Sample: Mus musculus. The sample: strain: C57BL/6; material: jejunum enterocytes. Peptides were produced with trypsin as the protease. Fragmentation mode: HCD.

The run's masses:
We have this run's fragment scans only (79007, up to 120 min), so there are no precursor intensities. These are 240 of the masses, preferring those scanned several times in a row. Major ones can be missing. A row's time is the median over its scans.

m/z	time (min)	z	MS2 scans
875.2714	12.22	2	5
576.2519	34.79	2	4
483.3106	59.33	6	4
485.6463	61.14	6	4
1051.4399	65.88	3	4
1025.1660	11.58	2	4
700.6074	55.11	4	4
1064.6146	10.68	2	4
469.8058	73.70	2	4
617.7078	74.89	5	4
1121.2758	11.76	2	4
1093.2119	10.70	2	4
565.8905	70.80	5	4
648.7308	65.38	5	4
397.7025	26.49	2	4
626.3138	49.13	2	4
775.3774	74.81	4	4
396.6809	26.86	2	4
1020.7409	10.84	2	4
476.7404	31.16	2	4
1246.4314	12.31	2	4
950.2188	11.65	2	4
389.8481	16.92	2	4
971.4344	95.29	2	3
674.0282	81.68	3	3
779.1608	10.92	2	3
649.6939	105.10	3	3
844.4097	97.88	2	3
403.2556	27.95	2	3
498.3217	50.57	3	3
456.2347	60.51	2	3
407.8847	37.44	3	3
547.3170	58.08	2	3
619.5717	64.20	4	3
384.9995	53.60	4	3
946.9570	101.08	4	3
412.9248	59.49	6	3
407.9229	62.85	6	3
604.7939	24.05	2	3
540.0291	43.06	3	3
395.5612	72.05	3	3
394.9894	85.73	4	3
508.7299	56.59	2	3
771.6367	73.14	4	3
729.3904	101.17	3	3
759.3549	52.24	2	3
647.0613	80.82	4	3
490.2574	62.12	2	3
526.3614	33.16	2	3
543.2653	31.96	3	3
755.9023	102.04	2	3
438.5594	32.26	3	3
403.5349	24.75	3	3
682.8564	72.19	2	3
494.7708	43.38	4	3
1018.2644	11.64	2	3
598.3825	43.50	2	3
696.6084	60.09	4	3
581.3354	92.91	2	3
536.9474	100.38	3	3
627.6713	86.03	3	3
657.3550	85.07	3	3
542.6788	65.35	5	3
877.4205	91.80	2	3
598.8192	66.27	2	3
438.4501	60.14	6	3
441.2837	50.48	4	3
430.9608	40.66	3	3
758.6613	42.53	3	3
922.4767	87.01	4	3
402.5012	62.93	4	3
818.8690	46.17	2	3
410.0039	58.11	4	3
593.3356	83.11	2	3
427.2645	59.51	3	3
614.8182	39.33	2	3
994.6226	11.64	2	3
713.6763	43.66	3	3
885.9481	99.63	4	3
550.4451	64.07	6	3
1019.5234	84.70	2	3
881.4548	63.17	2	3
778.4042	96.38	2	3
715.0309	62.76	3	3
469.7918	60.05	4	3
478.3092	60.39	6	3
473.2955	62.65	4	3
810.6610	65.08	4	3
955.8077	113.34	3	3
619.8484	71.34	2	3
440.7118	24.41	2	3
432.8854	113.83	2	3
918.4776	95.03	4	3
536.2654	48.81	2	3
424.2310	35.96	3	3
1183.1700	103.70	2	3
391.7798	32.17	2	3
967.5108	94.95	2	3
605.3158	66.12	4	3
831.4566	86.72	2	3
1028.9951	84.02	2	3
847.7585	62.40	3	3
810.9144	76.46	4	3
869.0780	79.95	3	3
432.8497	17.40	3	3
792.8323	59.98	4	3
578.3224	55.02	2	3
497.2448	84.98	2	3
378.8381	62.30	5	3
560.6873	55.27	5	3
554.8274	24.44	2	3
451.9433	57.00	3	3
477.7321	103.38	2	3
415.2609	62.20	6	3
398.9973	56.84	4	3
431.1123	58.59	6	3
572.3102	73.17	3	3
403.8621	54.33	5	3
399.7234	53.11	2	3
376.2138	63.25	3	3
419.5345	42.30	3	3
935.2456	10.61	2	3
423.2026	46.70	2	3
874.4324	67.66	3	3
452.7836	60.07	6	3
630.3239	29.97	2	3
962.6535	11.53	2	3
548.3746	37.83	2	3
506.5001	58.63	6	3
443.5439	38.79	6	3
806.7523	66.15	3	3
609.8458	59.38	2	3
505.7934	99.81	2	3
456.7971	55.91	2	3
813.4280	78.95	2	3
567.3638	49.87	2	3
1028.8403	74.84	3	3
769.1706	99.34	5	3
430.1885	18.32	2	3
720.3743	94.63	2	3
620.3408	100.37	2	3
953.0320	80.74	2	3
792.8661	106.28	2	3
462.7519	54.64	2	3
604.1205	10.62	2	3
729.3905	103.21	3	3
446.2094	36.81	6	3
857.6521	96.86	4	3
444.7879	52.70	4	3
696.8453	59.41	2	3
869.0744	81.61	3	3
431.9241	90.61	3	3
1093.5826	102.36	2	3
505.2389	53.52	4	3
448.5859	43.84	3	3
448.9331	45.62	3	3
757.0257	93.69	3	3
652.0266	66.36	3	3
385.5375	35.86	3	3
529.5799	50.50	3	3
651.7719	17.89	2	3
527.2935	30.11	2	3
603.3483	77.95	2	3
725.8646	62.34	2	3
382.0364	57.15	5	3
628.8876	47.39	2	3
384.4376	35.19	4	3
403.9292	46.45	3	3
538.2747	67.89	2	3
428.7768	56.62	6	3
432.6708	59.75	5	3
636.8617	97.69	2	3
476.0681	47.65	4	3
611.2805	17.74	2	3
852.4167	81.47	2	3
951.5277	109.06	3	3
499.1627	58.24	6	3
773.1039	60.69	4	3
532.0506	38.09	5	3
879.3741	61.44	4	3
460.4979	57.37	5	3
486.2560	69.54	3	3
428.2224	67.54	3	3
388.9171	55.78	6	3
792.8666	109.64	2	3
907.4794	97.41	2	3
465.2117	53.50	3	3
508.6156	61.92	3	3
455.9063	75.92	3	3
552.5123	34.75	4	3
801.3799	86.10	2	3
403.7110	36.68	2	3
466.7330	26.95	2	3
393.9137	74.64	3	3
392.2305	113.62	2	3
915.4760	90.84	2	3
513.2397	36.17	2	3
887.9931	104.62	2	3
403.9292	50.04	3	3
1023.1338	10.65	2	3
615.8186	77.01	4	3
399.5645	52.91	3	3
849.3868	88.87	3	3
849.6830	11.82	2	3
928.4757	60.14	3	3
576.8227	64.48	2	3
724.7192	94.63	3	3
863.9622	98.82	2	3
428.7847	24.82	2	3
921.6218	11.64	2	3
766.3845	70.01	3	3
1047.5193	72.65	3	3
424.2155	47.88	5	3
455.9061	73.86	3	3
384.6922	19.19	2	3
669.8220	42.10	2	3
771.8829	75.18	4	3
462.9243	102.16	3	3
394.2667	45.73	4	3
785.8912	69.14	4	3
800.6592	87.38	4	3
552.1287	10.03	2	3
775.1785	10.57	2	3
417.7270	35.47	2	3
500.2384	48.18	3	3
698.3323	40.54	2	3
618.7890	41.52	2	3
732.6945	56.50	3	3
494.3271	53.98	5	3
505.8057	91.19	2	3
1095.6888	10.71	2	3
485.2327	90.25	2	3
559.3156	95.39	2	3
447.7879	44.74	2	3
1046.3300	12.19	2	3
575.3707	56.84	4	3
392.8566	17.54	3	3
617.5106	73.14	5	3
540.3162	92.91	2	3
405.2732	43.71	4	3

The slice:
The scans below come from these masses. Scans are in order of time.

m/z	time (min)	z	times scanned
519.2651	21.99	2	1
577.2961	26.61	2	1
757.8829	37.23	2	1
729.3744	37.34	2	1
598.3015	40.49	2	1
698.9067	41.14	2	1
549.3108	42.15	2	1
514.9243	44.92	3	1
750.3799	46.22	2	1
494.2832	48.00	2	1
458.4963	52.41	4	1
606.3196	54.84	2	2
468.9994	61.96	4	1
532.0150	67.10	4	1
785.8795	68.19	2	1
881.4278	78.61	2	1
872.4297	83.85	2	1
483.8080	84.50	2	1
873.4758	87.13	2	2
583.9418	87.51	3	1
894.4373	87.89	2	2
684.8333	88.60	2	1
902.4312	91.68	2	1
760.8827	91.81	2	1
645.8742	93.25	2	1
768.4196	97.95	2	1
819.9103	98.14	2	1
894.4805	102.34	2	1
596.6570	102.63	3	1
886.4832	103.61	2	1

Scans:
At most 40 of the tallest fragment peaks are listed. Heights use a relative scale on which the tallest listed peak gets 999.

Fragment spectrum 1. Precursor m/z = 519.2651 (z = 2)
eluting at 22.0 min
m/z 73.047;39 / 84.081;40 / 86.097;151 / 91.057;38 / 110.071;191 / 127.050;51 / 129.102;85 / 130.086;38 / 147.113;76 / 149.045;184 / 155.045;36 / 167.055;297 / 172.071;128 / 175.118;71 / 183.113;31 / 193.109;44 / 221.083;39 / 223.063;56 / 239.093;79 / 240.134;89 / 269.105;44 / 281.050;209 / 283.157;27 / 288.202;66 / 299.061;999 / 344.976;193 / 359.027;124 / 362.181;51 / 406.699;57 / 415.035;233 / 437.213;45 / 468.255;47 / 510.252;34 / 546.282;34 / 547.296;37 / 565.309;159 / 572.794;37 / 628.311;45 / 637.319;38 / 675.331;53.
First choice: HMHIADVSK (fairly high)
Peak annotations:
- 84.081: Imm-K-17
- 86.097: Imm-L/I
- 110.071: Imm-H
- 129.102: y1-18
- 130.086: y1-17
- 147.113: y1
- 269.105: b2
- 437.213: b8-18(2+)
- 510.252: parent-18(2+)

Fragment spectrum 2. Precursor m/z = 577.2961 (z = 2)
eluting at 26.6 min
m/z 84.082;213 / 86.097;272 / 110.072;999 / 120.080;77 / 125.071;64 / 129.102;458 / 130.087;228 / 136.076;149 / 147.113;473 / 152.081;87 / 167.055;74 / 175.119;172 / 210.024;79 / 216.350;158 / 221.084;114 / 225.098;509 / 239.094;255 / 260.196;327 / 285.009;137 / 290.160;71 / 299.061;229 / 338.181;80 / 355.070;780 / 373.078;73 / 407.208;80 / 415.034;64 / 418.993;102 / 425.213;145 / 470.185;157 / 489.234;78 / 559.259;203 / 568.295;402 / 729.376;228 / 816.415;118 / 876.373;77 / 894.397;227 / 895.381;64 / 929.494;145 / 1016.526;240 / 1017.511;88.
First choice: HSLSPEQDIK (high)
Peak annotations:
- 84.082: Imm-K-17
- 86.097: Imm-L/I
- 110.072: Imm-H
- 129.102: y1-18
- 130.087: y1-17
- 147.113: y1
- 225.098: b2
- 260.196: y2
- 338.181: b3
- 407.208: b4-18
- 425.213: b4
- 470.185: int. PEQD
- 568.295: parent-18(2+)
- 729.376: y6
- 816.415: y7
- 894.397: b8
- 929.494: y8
- 1016.526: y9

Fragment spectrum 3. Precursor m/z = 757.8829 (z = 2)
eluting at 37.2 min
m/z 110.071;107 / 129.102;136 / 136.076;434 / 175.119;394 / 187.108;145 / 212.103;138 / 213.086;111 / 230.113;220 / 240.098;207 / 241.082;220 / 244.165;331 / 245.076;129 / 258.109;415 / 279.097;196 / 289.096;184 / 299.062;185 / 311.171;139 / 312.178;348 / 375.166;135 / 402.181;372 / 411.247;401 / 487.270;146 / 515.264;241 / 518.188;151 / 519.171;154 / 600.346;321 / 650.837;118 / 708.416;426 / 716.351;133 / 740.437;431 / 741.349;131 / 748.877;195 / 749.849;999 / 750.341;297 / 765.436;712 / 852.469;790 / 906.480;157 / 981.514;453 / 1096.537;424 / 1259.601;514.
First choice: DVGAETLLH[Carbamidomethyl]SC[Carbamidomethyl]KK (very low); or DVGAETLLHSC[Carbamidomethyl]K[Carbamidomethyl]K (very low)
Peak annotations (top candidate):
- 110.071: Imm-H
- 129.102: y1-18
- 187.108: a2
- 650.837: y11(2+)
- 716.351: y5
- 748.877: parent-18(2+)

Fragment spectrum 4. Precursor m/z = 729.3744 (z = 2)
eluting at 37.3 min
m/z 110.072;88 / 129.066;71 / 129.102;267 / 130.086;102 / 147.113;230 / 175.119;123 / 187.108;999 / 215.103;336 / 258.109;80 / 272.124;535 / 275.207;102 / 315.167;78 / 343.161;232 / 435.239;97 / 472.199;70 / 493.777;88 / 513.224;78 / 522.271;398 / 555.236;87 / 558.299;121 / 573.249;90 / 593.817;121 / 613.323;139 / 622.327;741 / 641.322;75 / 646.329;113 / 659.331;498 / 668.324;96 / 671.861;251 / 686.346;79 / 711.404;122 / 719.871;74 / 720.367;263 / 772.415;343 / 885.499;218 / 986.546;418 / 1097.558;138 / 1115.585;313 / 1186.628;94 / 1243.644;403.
First choice: DVGAETLLHSC[Carbamidomethyl]KK (high)
Peak annotations:
- 110.072: Imm-H
- 129.066: int. GA
- 129.102: y1-18
- 130.086: y1-17
- 147.113: y1
- 187.108: a2
- 215.103: b2
- 258.109: int. GAE
- 272.124: b3
- 275.207: y2
- 315.167: a4
- 343.161: b4
- 435.239: y3
- 493.777: y8(2+)
- 513.224: int. HSC[Carbamidomethyl]K
- 522.271: y4
- 555.236: b6-18
- 558.299: y9(2+)
- 573.249: b6
- 593.817: y10(2+)
- 613.323: y11-18(2+)
- 622.327: y11(2+)
- 641.322: y5-18
- 659.331: y5
- 668.324: b7-18
- 671.861: y12(2+)
- 720.367: parent-18(2+)
- 772.415: y6
- 885.499: y7
- 986.546: y8
- 1115.585: y9
- 1186.628: y10
- 1243.644: y11

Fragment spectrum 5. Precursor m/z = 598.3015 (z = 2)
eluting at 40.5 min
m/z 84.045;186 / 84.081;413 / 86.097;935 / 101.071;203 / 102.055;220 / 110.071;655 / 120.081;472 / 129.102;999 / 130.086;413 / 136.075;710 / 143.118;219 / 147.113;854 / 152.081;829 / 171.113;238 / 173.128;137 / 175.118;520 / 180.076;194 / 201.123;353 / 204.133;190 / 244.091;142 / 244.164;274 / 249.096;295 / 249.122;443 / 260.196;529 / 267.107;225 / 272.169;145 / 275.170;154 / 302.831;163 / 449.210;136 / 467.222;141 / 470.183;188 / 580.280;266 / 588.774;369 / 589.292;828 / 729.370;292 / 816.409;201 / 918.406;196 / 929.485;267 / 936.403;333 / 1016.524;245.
Compared with scan 2, the neutral mass is about 42.01 Da heavier. The peaks in common include that scan's y1, y2, y6, y7, y8 and y9. Moved by the same mass: that scan's b2 to 267.107, b4 to 467.222, b8 to 936.403.
First choice: [Acetyl]-HSLSPEQDIK (fairly high)
Peak annotations:
- 84.045: Imm-E-18
- 84.081: Imm-K-17
- 86.097: Imm-L/I
- 101.071: Imm-Q
- 102.055: Imm-E
- 110.071: Imm-H
- 129.102: y1-18
- 130.086: y1-17
- 147.113: y1
- 152.081: a1
- 173.128: int. SL-28
- 180.076: b1
- 201.123: int. SL
- 244.091: int. QD
- 249.096: b2-18
- 260.196: y2
- 267.107: b2
- 449.210: b4-18
- 467.222: b4
- 470.183: int. PEQD
- 589.292: parent-18(2+)
- 729.370: y6
- 816.409: y7
- 929.485: y8
- 936.403: b8
- 1016.524: y9

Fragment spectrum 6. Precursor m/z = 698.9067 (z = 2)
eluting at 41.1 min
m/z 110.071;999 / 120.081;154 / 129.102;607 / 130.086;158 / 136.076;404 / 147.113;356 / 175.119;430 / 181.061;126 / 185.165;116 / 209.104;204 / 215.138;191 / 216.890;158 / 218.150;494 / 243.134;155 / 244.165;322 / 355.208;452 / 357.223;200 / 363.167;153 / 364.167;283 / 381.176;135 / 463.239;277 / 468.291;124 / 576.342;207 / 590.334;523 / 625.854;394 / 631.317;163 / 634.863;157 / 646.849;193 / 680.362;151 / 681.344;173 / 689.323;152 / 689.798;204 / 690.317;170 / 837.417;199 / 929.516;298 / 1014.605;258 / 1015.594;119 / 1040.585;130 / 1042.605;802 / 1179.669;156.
First choice: LSRPFQSIIHAK (fairly high)
Peak annotations:
- 110.071: Imm-H
- 120.081: Imm-F
- 129.102: y1-18
- 130.086: y1-17
- 147.113: y1
- 209.104: int. HA
- 218.150: y2
- 355.208: y3
- 357.223: b3
- 363.167: int. FQS
- 468.291: y4
- 590.334: b10(2+)
- 625.854: b11(2+)
- 929.516: b8
- 1014.605: a9
- 1040.585: y9
- 1042.605: b9
- 1179.669: b10

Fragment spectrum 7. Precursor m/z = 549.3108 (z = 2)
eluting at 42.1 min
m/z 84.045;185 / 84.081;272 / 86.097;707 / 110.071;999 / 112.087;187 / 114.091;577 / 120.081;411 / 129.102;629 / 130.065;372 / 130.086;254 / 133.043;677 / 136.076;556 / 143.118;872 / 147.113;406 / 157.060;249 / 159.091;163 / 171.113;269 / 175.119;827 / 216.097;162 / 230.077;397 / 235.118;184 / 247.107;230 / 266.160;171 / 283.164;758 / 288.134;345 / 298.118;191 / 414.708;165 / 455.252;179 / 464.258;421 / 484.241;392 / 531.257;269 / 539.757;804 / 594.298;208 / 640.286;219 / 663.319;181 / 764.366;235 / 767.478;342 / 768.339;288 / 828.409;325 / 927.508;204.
First choice: GLC[Carbamidomethyl]GTVLIHK (fairly high)
Peak annotations:
- 84.081: Imm-K-17
- 86.097: Imm-L/I
- 110.071: Imm-H
- 129.102: y1-18
- 130.086: y1-17
- 133.043: Imm-C(cam)
- 143.118: a2
- 147.113: y1
- 171.113: b2
- 266.160: y2-18
- 455.252: y8-18(2+)
- 464.258: y8(2+)
- 767.478: y7
- 927.508: y8

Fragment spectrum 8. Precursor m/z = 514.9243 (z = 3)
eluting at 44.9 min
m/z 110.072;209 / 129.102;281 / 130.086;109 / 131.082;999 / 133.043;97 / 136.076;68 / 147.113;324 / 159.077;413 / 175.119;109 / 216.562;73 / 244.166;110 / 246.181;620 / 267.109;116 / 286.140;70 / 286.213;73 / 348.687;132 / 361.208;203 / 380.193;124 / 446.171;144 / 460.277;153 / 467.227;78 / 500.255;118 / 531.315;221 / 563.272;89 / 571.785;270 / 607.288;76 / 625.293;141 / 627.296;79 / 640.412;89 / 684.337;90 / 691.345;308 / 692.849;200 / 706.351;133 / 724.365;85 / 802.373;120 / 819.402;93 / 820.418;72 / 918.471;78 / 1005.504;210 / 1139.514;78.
First choice: SALEHSVQC[Carbamidomethyl]AVDVK (high)
Peak annotations:
- 110.072: Imm-H
- 129.102: y1-18
- 130.086: y1-17
- 131.082: a2
- 133.043: Imm-C(cam)
- 147.113: y1
- 159.077: b2
- 244.166: a3
- 246.181: y2
- 267.109: int. EH
- 286.140: int. AVD
- 361.208: y3
- 380.193: int. LEH
- 446.171: int. C[Carbamidomethyl]AVD
- 460.277: y4
- 467.227: int. LEHS
- 531.315: y5
- 563.272: y10-17(2+)
- 571.785: y10(2+)
- 607.288: b6-18
- 625.293: b6
- 627.296: y11-18(2+)
- 684.337: y12-17(2+)
- 691.345: y6
- 692.849: y12(2+)
- 706.351: b7-18
- 724.365: b7
- 802.373: y7-17
- 819.402: y7
- 918.471: y8
- 1005.504: y9

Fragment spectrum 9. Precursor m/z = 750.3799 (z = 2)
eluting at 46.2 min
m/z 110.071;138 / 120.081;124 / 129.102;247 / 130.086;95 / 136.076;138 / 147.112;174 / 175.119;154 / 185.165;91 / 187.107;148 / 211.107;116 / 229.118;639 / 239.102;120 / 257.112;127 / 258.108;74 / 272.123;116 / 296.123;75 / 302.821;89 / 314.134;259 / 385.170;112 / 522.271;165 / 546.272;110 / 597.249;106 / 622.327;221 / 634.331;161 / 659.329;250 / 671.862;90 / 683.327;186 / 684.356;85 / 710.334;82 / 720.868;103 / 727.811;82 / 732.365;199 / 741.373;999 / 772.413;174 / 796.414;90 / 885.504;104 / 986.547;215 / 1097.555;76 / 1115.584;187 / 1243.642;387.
Against scan 4, this peptide measures about 42.01 Da heavier. Shared peaks include scan 4's y5, y6, y7, y8, y9, y11, y11(2+) and y12(2+). Shifted by that mass: scan 4's b2 to 257.112, b3 to 314.134, b4 to 385.170.
First choice: [Acetyl]-DVGAETLLHSC[Carbamidomethyl]KK (medium)
Peak annotations:
- 110.071: Imm-H
- 129.102: y1-18
- 130.086: y1-17
- 147.112: y1
- 229.118: a2
- 239.102: b2-18
- 257.112: b2
- 258.108: int. GAE
- 296.123: b3-18
- 314.134: b3
- 385.170: b4
- 522.271: y4
- 597.249: b6-18
- 622.327: y11(2+)
- 659.329: y5
- 671.862: y12(2+)
- 710.334: b7-18
- 741.373: parent-18(2+)
- 772.413: y6
- 885.504: y7
- 986.547: y8
- 1115.584: y9
- 1243.642: y11

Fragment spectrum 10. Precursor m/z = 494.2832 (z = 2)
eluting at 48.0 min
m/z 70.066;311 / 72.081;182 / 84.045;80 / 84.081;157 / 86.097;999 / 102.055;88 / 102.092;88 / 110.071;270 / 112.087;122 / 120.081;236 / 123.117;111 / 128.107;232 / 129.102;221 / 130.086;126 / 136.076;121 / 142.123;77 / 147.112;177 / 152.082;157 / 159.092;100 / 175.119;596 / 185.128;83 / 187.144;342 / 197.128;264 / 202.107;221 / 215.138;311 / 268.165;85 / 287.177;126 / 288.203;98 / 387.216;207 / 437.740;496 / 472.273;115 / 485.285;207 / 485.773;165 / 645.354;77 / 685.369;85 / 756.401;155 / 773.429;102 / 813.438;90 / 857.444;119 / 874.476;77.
First choice: TIAEERLR (medium); or ITAEERLR (very low)
Peak annotations (top candidate):
- 84.045: Imm-E-18
- 86.097: Imm-L/I
- 102.055: Imm-E
- 112.087: Imm-R-17
- 175.119: y1
- 185.128: int. IA
- 187.144: a2
- 197.128: b2-18
- 215.138: b2
- 268.165: b3-18
- 287.177: y4(2+)
- 288.203: y2
- 387.216: y6(2+)
- 485.773: parent-17(2+)
- 756.401: y6-17
- 773.429: y6
- 813.438: b7

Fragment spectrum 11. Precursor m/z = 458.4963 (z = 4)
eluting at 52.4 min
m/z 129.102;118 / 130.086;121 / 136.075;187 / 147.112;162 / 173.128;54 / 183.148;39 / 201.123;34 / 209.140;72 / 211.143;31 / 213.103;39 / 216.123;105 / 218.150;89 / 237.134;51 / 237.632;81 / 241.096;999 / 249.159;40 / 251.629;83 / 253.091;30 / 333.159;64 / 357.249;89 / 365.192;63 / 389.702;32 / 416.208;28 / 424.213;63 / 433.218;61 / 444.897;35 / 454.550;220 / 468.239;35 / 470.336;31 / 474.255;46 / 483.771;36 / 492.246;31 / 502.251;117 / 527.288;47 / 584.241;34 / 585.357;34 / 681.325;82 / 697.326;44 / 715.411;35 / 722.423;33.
First choice: HVAGHYISPFHDIPLK (high)
Peak annotations:
- 129.102: y1-18
- 130.086: y1-17
- 136.075: Imm-Y
- 147.112: y1
- 173.128: int. IS-28
- 183.148: int. IP-28
- 201.123: int. IS
- 209.140: a2
- 211.143: int. IP
- 237.134: b2
- 251.629: b5(2+)
- 253.091: int. HD
- 333.159: b6(2+)
- 357.249: y3
- 365.192: b4
- 389.702: b7(2+)
- 416.208: b11(3+)
- 424.213: b8-18(2+)
- 433.218: b8(2+)
- 454.550: b12(3+)
- 470.336: y4
- 474.255: a5
- 483.771: y8(2+)
- 492.246: b13(3+)
- 502.251: b5
- 527.288: y9(2+)
- 585.357: y5
- 681.325: b12(2+)
- 722.423: y6

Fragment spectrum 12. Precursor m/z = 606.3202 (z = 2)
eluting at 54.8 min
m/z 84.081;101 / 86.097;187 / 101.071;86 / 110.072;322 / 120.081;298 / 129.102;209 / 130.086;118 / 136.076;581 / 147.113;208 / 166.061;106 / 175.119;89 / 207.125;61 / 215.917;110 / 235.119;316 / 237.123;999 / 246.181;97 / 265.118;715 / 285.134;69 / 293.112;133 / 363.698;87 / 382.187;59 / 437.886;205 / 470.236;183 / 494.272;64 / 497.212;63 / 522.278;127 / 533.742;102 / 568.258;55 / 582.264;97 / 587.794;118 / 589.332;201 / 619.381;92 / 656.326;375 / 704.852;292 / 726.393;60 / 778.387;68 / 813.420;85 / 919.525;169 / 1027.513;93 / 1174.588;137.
First choice: YESVNPYIVK (fairly high)
Peak annotations:
- 84.081: Imm-K-17
- 86.097: Imm-L/I
- 129.102: y1-18
- 130.086: y1-17
- 136.076: Imm-Y
- 147.113: y1
- 246.181: y2
- 265.118: a2
- 293.112: b2
- 619.381: y5
- 919.525: y8
Looks chimeric with: TYFPHFDVSHGSAQVK, 3+, precursor 607.30. Ions: y6 589.332, y7 726.393, y8 813.420, y10 1027.513, y11 1174.588

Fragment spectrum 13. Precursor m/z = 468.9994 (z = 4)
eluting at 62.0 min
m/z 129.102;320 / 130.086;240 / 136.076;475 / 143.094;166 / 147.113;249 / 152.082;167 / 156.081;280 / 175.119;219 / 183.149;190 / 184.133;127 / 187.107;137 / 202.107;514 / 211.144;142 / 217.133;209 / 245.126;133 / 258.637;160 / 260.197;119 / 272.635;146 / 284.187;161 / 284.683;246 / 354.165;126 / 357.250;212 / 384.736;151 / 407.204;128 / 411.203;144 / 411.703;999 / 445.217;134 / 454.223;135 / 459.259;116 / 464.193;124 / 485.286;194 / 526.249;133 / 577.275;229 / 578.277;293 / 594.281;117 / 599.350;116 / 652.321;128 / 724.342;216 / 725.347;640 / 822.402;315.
First choice: [Acetyl]-HVAGHYISPFHDIPLK (low)
Peak annotations:
- 129.102: y1-18
- 130.086: y1-17
- 136.076: Imm-Y
- 147.113: y1
- 152.082: a1
- 260.197: y2
- 272.635: b5(2+)
- 354.165: b6(2+)
- 357.250: y3
- 407.204: b4
- 445.217: b8-18(2+)
- 454.223: b8(2+)
- 526.249: b5-18

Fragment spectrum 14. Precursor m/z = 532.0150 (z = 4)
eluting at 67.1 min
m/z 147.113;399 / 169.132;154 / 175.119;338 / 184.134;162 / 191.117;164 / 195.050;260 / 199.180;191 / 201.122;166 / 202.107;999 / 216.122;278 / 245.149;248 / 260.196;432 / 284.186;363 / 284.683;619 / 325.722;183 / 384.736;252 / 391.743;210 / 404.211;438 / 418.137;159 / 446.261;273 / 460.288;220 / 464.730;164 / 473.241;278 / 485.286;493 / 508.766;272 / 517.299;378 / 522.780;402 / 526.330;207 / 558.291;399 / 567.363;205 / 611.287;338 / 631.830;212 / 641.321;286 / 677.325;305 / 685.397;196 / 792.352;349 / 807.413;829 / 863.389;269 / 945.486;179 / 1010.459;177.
First choice: DKHPPELQVAFADC[Carbamidomethyl]AADIK (high)
Peak annotations:
- 147.113: y1
- 260.196: y2
- 418.137: int. ADC[Carbamidomethyl]A
- 446.261: y4
- 464.730: b8-17(2+)
- 473.241: b8(2+)
- 517.299: y5
- 522.780: b9(2+)
- 558.291: b10(2+)
- 631.830: b11(2+)
- 677.325: y6
- 792.352: y7
- 863.389: y8
- 945.486: b8
- 1010.459: y9

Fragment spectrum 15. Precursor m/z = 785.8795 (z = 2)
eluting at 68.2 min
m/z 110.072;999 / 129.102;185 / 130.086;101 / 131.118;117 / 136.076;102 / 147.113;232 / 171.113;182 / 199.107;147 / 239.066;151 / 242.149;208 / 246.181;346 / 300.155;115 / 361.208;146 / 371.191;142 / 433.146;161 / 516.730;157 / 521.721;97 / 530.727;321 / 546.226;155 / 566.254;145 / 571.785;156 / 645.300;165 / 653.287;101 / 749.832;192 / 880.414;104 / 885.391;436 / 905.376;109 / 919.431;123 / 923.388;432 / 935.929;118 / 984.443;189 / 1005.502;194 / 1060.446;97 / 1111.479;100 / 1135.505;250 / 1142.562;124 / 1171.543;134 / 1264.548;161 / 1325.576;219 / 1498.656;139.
Relative to scan 8, this peptide measures about 27.99 Da heavier. The peaks in common include scan 8's y1, y2, y3, y9 and y10(2+). Moved by the same mass: scan 8's b6 to 653.287.
First choice: [Formyl]-SALEHSVQC[Carbamidomethyl]AVDVK (low); or S[Formyl]ALEHSVQC[Carbamidomethyl]AVDVK (very low)
Peak annotations (top candidate):
- 110.072: Imm-H
- 129.102: y1-18
- 130.086: y1-17
- 147.113: y1
- 246.181: y2
- 300.155: b3
- 361.208: y3
- 566.254: b5
- 571.785: y10(2+)
- 653.287: b6
- 880.414: b8
- 1005.502: y9
- 1111.479: b10
- 1142.562: y10
- 1325.576: b12

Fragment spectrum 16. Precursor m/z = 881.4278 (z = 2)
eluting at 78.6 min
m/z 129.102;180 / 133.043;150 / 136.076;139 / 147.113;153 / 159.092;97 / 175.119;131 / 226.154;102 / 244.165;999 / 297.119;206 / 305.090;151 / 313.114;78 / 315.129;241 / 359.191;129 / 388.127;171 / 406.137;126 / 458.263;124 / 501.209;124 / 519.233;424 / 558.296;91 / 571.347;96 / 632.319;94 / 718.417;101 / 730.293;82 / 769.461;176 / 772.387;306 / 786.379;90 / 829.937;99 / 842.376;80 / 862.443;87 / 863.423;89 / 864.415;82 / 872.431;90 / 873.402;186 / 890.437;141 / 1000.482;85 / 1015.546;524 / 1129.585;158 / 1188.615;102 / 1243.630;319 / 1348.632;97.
First choice: SGC[Carbamidomethyl]TINNPAEFIVDPK (high)
Peak annotations:
- 129.102: y1-18
- 133.043: Imm-C(cam)
- 147.113: y1
- 226.154: y2-18
- 244.165: y2
- 305.090: b3
- 359.191: y3
- 388.127: b4-18
- 406.137: b4
- 458.263: y4
- 501.209: b5-18
- 519.233: b5
- 558.296: int. PAEFI
- 571.347: y5
- 718.417: y6
- 730.293: b7-17
- 872.431: parent-18(2+)
- 1015.546: y9
- 1129.585: y10
- 1243.630: y11

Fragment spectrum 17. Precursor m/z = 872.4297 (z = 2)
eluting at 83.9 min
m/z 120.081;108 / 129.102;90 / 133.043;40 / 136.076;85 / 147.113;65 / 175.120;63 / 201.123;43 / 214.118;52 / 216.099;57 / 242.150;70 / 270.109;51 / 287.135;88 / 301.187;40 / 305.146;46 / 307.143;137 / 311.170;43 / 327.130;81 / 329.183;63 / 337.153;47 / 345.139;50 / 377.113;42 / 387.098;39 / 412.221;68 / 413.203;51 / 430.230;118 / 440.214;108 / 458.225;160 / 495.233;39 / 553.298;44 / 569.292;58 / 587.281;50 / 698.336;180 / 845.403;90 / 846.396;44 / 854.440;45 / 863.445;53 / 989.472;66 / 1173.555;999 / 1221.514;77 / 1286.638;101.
First choice: ESAGLIPSPELQEW[Dioxidation]R (very low)
Peak annotations:
- 175.120: y1
- 216.099: int. SAG
- 242.150: int. LQ
- 270.109: b3-18
- 327.130: b4-18
- 329.183: int. SAGL
- 345.139: b4
- 430.230: a5
- 440.214: b5-18
- 458.225: b5
- 495.233: y7(2+)
- 553.298: b6-18
- 587.281: y9(2+)
- 989.472: y7
- 1173.555: y9
- 1286.638: y10

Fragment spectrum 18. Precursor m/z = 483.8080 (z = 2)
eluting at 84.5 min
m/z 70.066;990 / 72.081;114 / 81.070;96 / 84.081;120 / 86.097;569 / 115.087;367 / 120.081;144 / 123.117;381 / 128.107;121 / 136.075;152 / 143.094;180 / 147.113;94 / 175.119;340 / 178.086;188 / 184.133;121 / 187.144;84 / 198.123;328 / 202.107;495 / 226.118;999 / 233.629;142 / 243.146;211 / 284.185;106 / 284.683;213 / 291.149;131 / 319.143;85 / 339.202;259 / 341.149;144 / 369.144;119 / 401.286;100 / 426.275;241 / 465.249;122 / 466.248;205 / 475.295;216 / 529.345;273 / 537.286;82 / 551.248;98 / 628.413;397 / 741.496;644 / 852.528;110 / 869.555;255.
First choice: PQLVQILR (high)
Peak annotations:
- 70.066: Imm-P
- 72.081: Imm-V
- 86.097: Imm-L/I
- 175.119: y1
- 198.123: a2
- 226.118: b2
- 339.202: b3
- 401.286: y3
- 475.295: parent-17(2+)
- 529.345: y4
- 628.413: y5
- 741.496: y6
- 852.528: y7-17
- 869.555: y7

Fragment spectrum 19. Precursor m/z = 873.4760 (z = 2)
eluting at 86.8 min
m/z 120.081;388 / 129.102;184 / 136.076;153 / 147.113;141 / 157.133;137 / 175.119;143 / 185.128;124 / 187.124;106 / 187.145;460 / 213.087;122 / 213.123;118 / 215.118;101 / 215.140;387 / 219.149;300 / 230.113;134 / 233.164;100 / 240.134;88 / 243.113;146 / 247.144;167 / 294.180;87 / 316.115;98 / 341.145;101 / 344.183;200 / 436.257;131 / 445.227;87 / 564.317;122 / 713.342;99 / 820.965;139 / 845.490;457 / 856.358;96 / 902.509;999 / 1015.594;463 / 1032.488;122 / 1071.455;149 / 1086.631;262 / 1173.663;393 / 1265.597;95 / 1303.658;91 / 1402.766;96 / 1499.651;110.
First choice: TLETQSALGPALQAAFK (high)
Peak annotations:
- 120.081: Imm-F
- 129.102: y1-18
- 147.113: y1
- 157.133: int. AL-28
- 185.128: int. AL
- 187.145: a2
- 215.140: b2
- 230.113: int. TQ
- 294.180: y2
- 344.183: b3
- 436.257: y4
- 445.227: b4
- 564.317: y5
- 713.342: b7-18
- 845.490: y8
- 902.509: y9
- 1015.594: y10
- 1086.631: y11
- 1173.663: y12
- 1402.766: y14

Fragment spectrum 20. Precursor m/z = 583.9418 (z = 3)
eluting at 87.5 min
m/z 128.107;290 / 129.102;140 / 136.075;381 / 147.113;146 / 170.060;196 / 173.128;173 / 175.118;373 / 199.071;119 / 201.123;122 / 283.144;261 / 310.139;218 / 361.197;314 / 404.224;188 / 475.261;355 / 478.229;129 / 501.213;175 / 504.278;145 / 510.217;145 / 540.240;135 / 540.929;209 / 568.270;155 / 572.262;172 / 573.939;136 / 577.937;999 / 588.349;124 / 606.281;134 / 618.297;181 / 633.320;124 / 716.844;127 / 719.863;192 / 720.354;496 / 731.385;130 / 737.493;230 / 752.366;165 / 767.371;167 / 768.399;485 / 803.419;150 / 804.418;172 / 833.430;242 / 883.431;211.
First choice: ESAGLIPSPELQEWR + a calcium ion in place of two protons (+37.947 Da) (site open) (low)
Peak annotations:
- 175.118: y1
- 199.071: b2-18
- 361.197: y2
- 540.929: y14(3+)
- 577.937: parent-18(3+)
- 618.297: y4
- 731.385: y5
- 767.371: y13(2+)

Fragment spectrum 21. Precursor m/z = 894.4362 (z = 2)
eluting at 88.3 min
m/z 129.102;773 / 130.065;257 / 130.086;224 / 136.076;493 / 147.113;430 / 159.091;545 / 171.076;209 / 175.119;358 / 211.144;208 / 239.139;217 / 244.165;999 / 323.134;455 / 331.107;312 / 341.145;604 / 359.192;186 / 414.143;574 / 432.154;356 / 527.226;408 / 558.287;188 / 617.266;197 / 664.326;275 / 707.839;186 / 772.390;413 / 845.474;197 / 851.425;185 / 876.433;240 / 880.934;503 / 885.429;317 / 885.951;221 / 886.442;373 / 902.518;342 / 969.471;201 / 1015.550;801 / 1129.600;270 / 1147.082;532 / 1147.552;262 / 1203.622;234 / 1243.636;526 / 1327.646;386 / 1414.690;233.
Relative to scan 16, this peptide measures about 26.02 Da heavier. Recurring here: that scan's y1, y2, y3, y9 and y11. Moved by the same mass: scan 16's b3 to 331.107, b4 to 432.154.
First choice: [Delta:H(2)C(2)]-SGC[Carbamidomethyl]TINNPAEFIVDPK (fairly high)
Peak annotations:
- 129.102: y1-18
- 130.086: y1-17
- 147.113: y1
- 171.076: b2
- 244.165: y2
- 331.107: b3
- 359.192: y3
- 414.143: b4-18
- 432.154: b4
- 527.226: b5-18
- 885.429: parent-18(2+)
- 1015.550: y9
- 1243.636: y11

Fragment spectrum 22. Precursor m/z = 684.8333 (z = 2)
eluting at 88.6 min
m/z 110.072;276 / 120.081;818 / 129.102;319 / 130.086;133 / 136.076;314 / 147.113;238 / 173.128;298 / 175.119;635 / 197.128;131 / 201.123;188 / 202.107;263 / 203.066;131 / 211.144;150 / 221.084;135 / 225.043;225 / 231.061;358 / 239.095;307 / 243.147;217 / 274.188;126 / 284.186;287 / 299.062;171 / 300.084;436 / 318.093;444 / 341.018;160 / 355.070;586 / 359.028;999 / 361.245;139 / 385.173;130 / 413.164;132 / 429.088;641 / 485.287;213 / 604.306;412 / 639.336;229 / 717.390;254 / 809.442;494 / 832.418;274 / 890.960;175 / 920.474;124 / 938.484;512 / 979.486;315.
First choice: DDSIEGIYDTLK (high)
Peak annotations:
- 129.102: y1-18
- 130.086: y1-17
- 136.076: Imm-Y
- 147.113: y1
- 203.066: a2
- 231.061: b2
- 300.084: b3-18
- 318.093: b3
- 361.245: y3
- 413.164: b4-18
- 639.336: y5
- 809.442: y7
- 920.474: y8-18
- 938.484: y8
Looks chimeric with: GTGGVDTAATGSVFDISNLDR, 3+, precursor 685.00. Ions: y1 175.119, y5 604.306, y6 717.390, y7 832.418, y8 979.486

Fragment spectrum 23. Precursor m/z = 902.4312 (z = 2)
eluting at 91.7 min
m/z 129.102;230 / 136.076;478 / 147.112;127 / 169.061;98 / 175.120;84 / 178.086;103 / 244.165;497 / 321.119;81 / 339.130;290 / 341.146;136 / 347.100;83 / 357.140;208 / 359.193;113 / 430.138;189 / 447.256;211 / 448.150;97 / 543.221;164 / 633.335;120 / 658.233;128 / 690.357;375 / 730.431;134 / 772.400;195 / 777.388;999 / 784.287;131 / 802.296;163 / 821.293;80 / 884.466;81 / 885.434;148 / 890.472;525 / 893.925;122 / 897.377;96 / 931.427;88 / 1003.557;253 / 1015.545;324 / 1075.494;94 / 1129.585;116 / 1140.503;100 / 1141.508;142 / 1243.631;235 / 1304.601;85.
Compared with scan 16, the neutral mass is about 42.01 Da heavier. The peaks in common include scan 16's y1, y2, y3, y9, y10 and y11. Shifted by that mass: scan 16's b3 to 347.100, b4 to 448.150.
First choice: [Acetyl]-SGC[Carbamidomethyl]TINNPAEFIVDPK (fairly high)
Peak annotations:
- 129.102: y1-18
- 147.112: y1
- 169.061: b2-18
- 244.165: y2
- 347.100: b3
- 359.193: y3
- 430.138: b4-18
- 448.150: b4
- 543.221: b5-18
- 893.925: parent-17(2+)
- 1015.545: y9
- 1129.585: y10
- 1243.631: y11

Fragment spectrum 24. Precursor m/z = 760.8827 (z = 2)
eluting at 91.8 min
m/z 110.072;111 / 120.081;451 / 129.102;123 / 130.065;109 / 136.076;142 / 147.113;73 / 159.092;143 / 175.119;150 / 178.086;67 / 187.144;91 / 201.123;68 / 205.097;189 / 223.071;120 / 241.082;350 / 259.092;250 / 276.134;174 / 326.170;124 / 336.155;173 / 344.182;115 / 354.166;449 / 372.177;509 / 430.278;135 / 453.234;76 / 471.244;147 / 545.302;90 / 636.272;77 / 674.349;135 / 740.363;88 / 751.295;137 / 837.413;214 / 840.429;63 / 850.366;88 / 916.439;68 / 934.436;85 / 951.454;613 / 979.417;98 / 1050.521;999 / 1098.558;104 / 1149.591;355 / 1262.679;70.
First choice: [Acetyl]-ESLVVNYEDLAAR (fairly high)
Peak annotations:
- 136.076: Imm-Y
- 175.119: y1
- 201.123: int. SL
- 241.082: b2-18
- 259.092: b2
- 344.182: a3
- 354.166: b3-18
- 372.177: b3
- 430.278: y4
- 453.234: b4-18
- 471.244: b4
- 545.302: y5
- 674.349: y6
- 837.413: y7
- 934.436: y8-17
- 951.454: y8
- 1050.521: y9
- 1149.591: y10
- 1262.679: y11

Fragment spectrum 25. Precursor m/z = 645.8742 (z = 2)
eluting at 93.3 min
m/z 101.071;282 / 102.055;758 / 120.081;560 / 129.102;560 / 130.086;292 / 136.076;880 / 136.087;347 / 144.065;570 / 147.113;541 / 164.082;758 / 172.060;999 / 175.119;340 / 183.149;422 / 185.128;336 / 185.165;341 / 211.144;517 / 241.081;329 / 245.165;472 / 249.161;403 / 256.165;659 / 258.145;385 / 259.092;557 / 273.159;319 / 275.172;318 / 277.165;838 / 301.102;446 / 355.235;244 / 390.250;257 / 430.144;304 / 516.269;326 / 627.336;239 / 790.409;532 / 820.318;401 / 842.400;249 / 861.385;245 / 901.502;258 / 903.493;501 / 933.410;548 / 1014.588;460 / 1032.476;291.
First choice: [Delta:H(2)C(2)]-HLLGVEDLLQK (fairly high)
Peak annotations:
- 101.071: Imm-Q
- 102.055: Imm-E
- 129.102: y1-18
- 130.086: y1-17
- 136.087: a1
- 147.113: y1
- 164.082: b1
- 258.145: y2-17
- 275.172: y2
- 277.165: b2
- 355.235: int. LLQ
- 390.250: b3
- 790.409: b7
- 901.502: y8
- 903.493: b8
- 1014.588: y9

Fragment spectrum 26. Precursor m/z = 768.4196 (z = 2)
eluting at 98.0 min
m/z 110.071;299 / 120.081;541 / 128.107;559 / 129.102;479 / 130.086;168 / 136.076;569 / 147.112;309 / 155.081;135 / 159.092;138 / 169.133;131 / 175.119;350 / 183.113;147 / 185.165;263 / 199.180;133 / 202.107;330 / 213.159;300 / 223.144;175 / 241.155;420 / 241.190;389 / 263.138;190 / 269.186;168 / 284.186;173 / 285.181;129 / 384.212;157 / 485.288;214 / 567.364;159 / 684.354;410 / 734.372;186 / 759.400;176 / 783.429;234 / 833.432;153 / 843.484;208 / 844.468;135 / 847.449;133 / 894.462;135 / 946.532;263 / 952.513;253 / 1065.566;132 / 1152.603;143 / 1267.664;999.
First choice: not identified

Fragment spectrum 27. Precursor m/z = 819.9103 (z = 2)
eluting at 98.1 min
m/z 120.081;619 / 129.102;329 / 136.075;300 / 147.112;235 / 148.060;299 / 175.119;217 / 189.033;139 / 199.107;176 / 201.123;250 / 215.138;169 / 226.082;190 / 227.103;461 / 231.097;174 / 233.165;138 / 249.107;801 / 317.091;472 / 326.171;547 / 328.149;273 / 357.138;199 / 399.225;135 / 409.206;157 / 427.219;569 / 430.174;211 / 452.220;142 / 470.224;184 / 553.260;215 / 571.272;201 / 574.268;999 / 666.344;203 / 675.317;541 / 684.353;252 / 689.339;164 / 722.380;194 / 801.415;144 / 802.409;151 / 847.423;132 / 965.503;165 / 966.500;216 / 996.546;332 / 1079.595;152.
First choice: GSETLTLYVTPEVTE (fairly high)
Peak annotations:
- 136.075: Imm-Y
- 148.060: y1
- 231.097: y2-18
- 249.107: y2
- 326.171: int. PEV
- 328.149: int. TPE
- 357.138: b4-18
- 427.219: int. VTPE
- 470.224: b5-18
- 571.272: b6-18
- 574.268: y5
- 675.317: y6
- 684.353: b7-18
- 847.423: b8-18

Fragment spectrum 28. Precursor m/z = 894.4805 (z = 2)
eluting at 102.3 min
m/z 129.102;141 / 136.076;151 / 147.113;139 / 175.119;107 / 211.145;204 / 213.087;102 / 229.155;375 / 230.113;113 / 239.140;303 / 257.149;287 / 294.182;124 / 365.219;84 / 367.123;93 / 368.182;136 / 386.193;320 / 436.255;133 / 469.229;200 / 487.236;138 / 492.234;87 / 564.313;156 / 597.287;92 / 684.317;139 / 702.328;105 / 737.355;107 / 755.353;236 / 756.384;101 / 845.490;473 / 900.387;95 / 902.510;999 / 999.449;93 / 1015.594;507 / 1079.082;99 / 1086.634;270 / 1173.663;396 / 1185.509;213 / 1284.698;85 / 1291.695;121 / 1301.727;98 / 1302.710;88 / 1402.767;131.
Compared with scan 19, the neutral mass is about 42.01 Da heavier. The peaks in common include that scan's y4, y5, y8, y9, y10, y11, y12 and y14. Shifted by that mass: that scan's b2 to 257.149, b3 to 386.193, b4 to 487.236.
First choice: [Acetyl]-TLETQSALGPALQAAFK (medium)
Peak annotations:
- 129.102: y1-18
- 147.113: y1
- 229.155: a2
- 230.113: int. TQ
- 239.140: b2-18
- 257.149: b2
- 294.182: y2
- 365.219: y3
- 368.182: b3-18
- 386.193: b3
- 436.255: y4
- 469.229: b4-18
- 487.236: b4
- 564.313: y5
- 597.287: b5-18
- 684.317: b6-18
- 702.328: b6
- 755.353: b7-18
- 845.490: y8
- 902.510: y9
- 1015.594: y10
- 1086.634: y11
- 1173.663: y12
- 1284.698: y13-17
- 1301.727: y13
- 1402.767: y14

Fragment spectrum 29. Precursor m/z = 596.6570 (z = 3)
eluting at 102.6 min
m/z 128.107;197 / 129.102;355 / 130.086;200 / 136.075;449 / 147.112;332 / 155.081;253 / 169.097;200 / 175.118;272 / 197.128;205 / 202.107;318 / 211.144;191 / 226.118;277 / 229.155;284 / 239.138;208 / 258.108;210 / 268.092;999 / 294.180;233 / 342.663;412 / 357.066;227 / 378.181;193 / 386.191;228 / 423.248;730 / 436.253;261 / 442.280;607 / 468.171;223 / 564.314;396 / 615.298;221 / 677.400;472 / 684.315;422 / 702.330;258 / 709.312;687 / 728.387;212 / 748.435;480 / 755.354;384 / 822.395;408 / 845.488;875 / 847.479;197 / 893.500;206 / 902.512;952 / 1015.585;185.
Relative to scan 19, this peptide measures about 42.01 Da heavier. Recurring here: that scan's y1, y2, y4, y5, y8, y9 and y10. Shifted by that mass: that scan's b3 to 386.191.
First choice: [Acetyl]-TLETQSALGPALQAAFK (fairly high)
Peak annotations:
- 129.102: y1-18
- 130.086: y1-17
- 147.112: y1
- 155.081: int. GP
- 169.097: int. PA
- 226.118: int. GPA
- 229.155: a2
- 239.138: b2-18
- 294.180: y2
- 386.191: b3
- 423.248: y8(2+)
- 436.253: y4
- 564.314: y5
- 615.298: b5
- 677.400: y6
- 684.315: b6-18
- 702.330: b6
- 748.435: y7
- 755.354: b7-18
- 845.488: y8
- 902.512: y9
- 1015.585: y10

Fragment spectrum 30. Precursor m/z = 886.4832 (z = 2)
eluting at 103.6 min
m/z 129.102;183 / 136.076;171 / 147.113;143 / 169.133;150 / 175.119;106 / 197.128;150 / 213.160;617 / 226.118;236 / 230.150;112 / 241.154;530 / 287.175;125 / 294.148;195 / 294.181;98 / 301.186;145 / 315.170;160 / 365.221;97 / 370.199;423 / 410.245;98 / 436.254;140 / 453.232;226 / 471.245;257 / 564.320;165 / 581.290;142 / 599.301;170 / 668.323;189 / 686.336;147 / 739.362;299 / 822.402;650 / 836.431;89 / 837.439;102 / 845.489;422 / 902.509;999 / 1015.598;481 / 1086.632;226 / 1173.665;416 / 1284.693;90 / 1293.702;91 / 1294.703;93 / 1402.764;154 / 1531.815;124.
Relative to scan 19, the neutral mass is about 26.01 Da heavier. Shared peaks include scan 19's y4, y5, y8, y9, y10, y11, y12 and y14. Moved by the same mass: scan 19's b2 to 241.154, b3 to 370.199, b4 to 471.245.
First choice: [Delta:H(2)C(2)]-TLETQSALGPALQAAFK (medium)
Peak annotations:
- 129.102: y1-18
- 147.113: y1
- 213.160: a2
- 226.118: int. GPA
- 241.154: b2
- 294.181: y2
- 365.221: y3
- 370.199: b3
- 436.254: y4
- 453.232: b4-18
- 471.245: b4
- 564.320: y5
- 581.290: b5-18
- 599.301: b5
- 668.323: b6-18
- 686.336: b6
- 739.362: b7-18
- 845.489: y8
- 902.509: y9
- 1015.598: y10
- 1086.632: y11
- 1173.665: y12
- 1284.693: y13-17
- 1402.764: y14
- 1531.815: y15

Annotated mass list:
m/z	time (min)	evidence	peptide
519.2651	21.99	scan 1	HMHIADVSK
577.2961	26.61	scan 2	HSLSPEQDIK
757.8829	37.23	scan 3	DVGAETLLH[Carbamidomethyl]SC[Carbamidomethyl]KK (only a guess)
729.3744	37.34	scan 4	DVGAETLLHSC[Carbamidomethyl]KK
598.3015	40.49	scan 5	[Acetyl]-HSLSPEQDIK
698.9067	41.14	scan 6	LSRPFQSIIHAK
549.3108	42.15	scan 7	GLC[Carbamidomethyl]GTVLIHK
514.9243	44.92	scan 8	SALEHSVQC[Carbamidomethyl]AVDVK
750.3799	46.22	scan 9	[Acetyl]-DVGAETLLHSC[Carbamidomethyl]KK (uncertain)
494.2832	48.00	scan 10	TIAEERLR (uncertain)
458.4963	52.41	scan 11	HVAGHYISPFHDIPLK
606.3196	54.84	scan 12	YESVNPYIVK
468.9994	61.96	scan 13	[Acetyl]-HVAGHYISPFHDIPLK (only a guess)
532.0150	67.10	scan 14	DKHPPELQVAFADC[Carbamidomethyl]AADIK
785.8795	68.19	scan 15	[Formyl]-SALEHSVQC[Carbamidomethyl]AVDVK (site uncertain)
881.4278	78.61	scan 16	SGC[Carbamidomethyl]TINNPAEFIVDPK
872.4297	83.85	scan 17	ESAGLIPSPELQEW[Dioxidation]R (only a guess)
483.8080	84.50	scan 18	PQLVQILR
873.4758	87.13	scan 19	TLETQSALGPALQAAFK
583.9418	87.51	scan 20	ESAGLIPSPELQEWR and a calcium ion in place of two protons (+37.947 Da), position not fixed by the fragments (only a guess)
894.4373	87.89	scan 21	[Delta:H(2)C(2)]-SGC[Carbamidomethyl]TINNPAEFIVDPK
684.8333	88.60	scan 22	DDSIEGIYDTLK
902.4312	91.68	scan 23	[Acetyl]-SGC[Carbamidomethyl]TINNPAEFIVDPK
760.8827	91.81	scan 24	[Acetyl]-ESLVVNYEDLAAR
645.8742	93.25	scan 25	[Delta:H(2)C(2)]-HLLGVEDLLQK
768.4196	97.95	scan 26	unknown
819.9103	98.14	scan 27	GSETLTLYVTPEVTE
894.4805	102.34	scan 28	[Acetyl]-TLETQSALGPALQAAFK (uncertain)
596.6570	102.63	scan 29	[Acetyl]-TLETQSALGPALQAAFK
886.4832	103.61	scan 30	[Delta:H(2)C(2)]-TLETQSALGPALQAAFK (uncertain)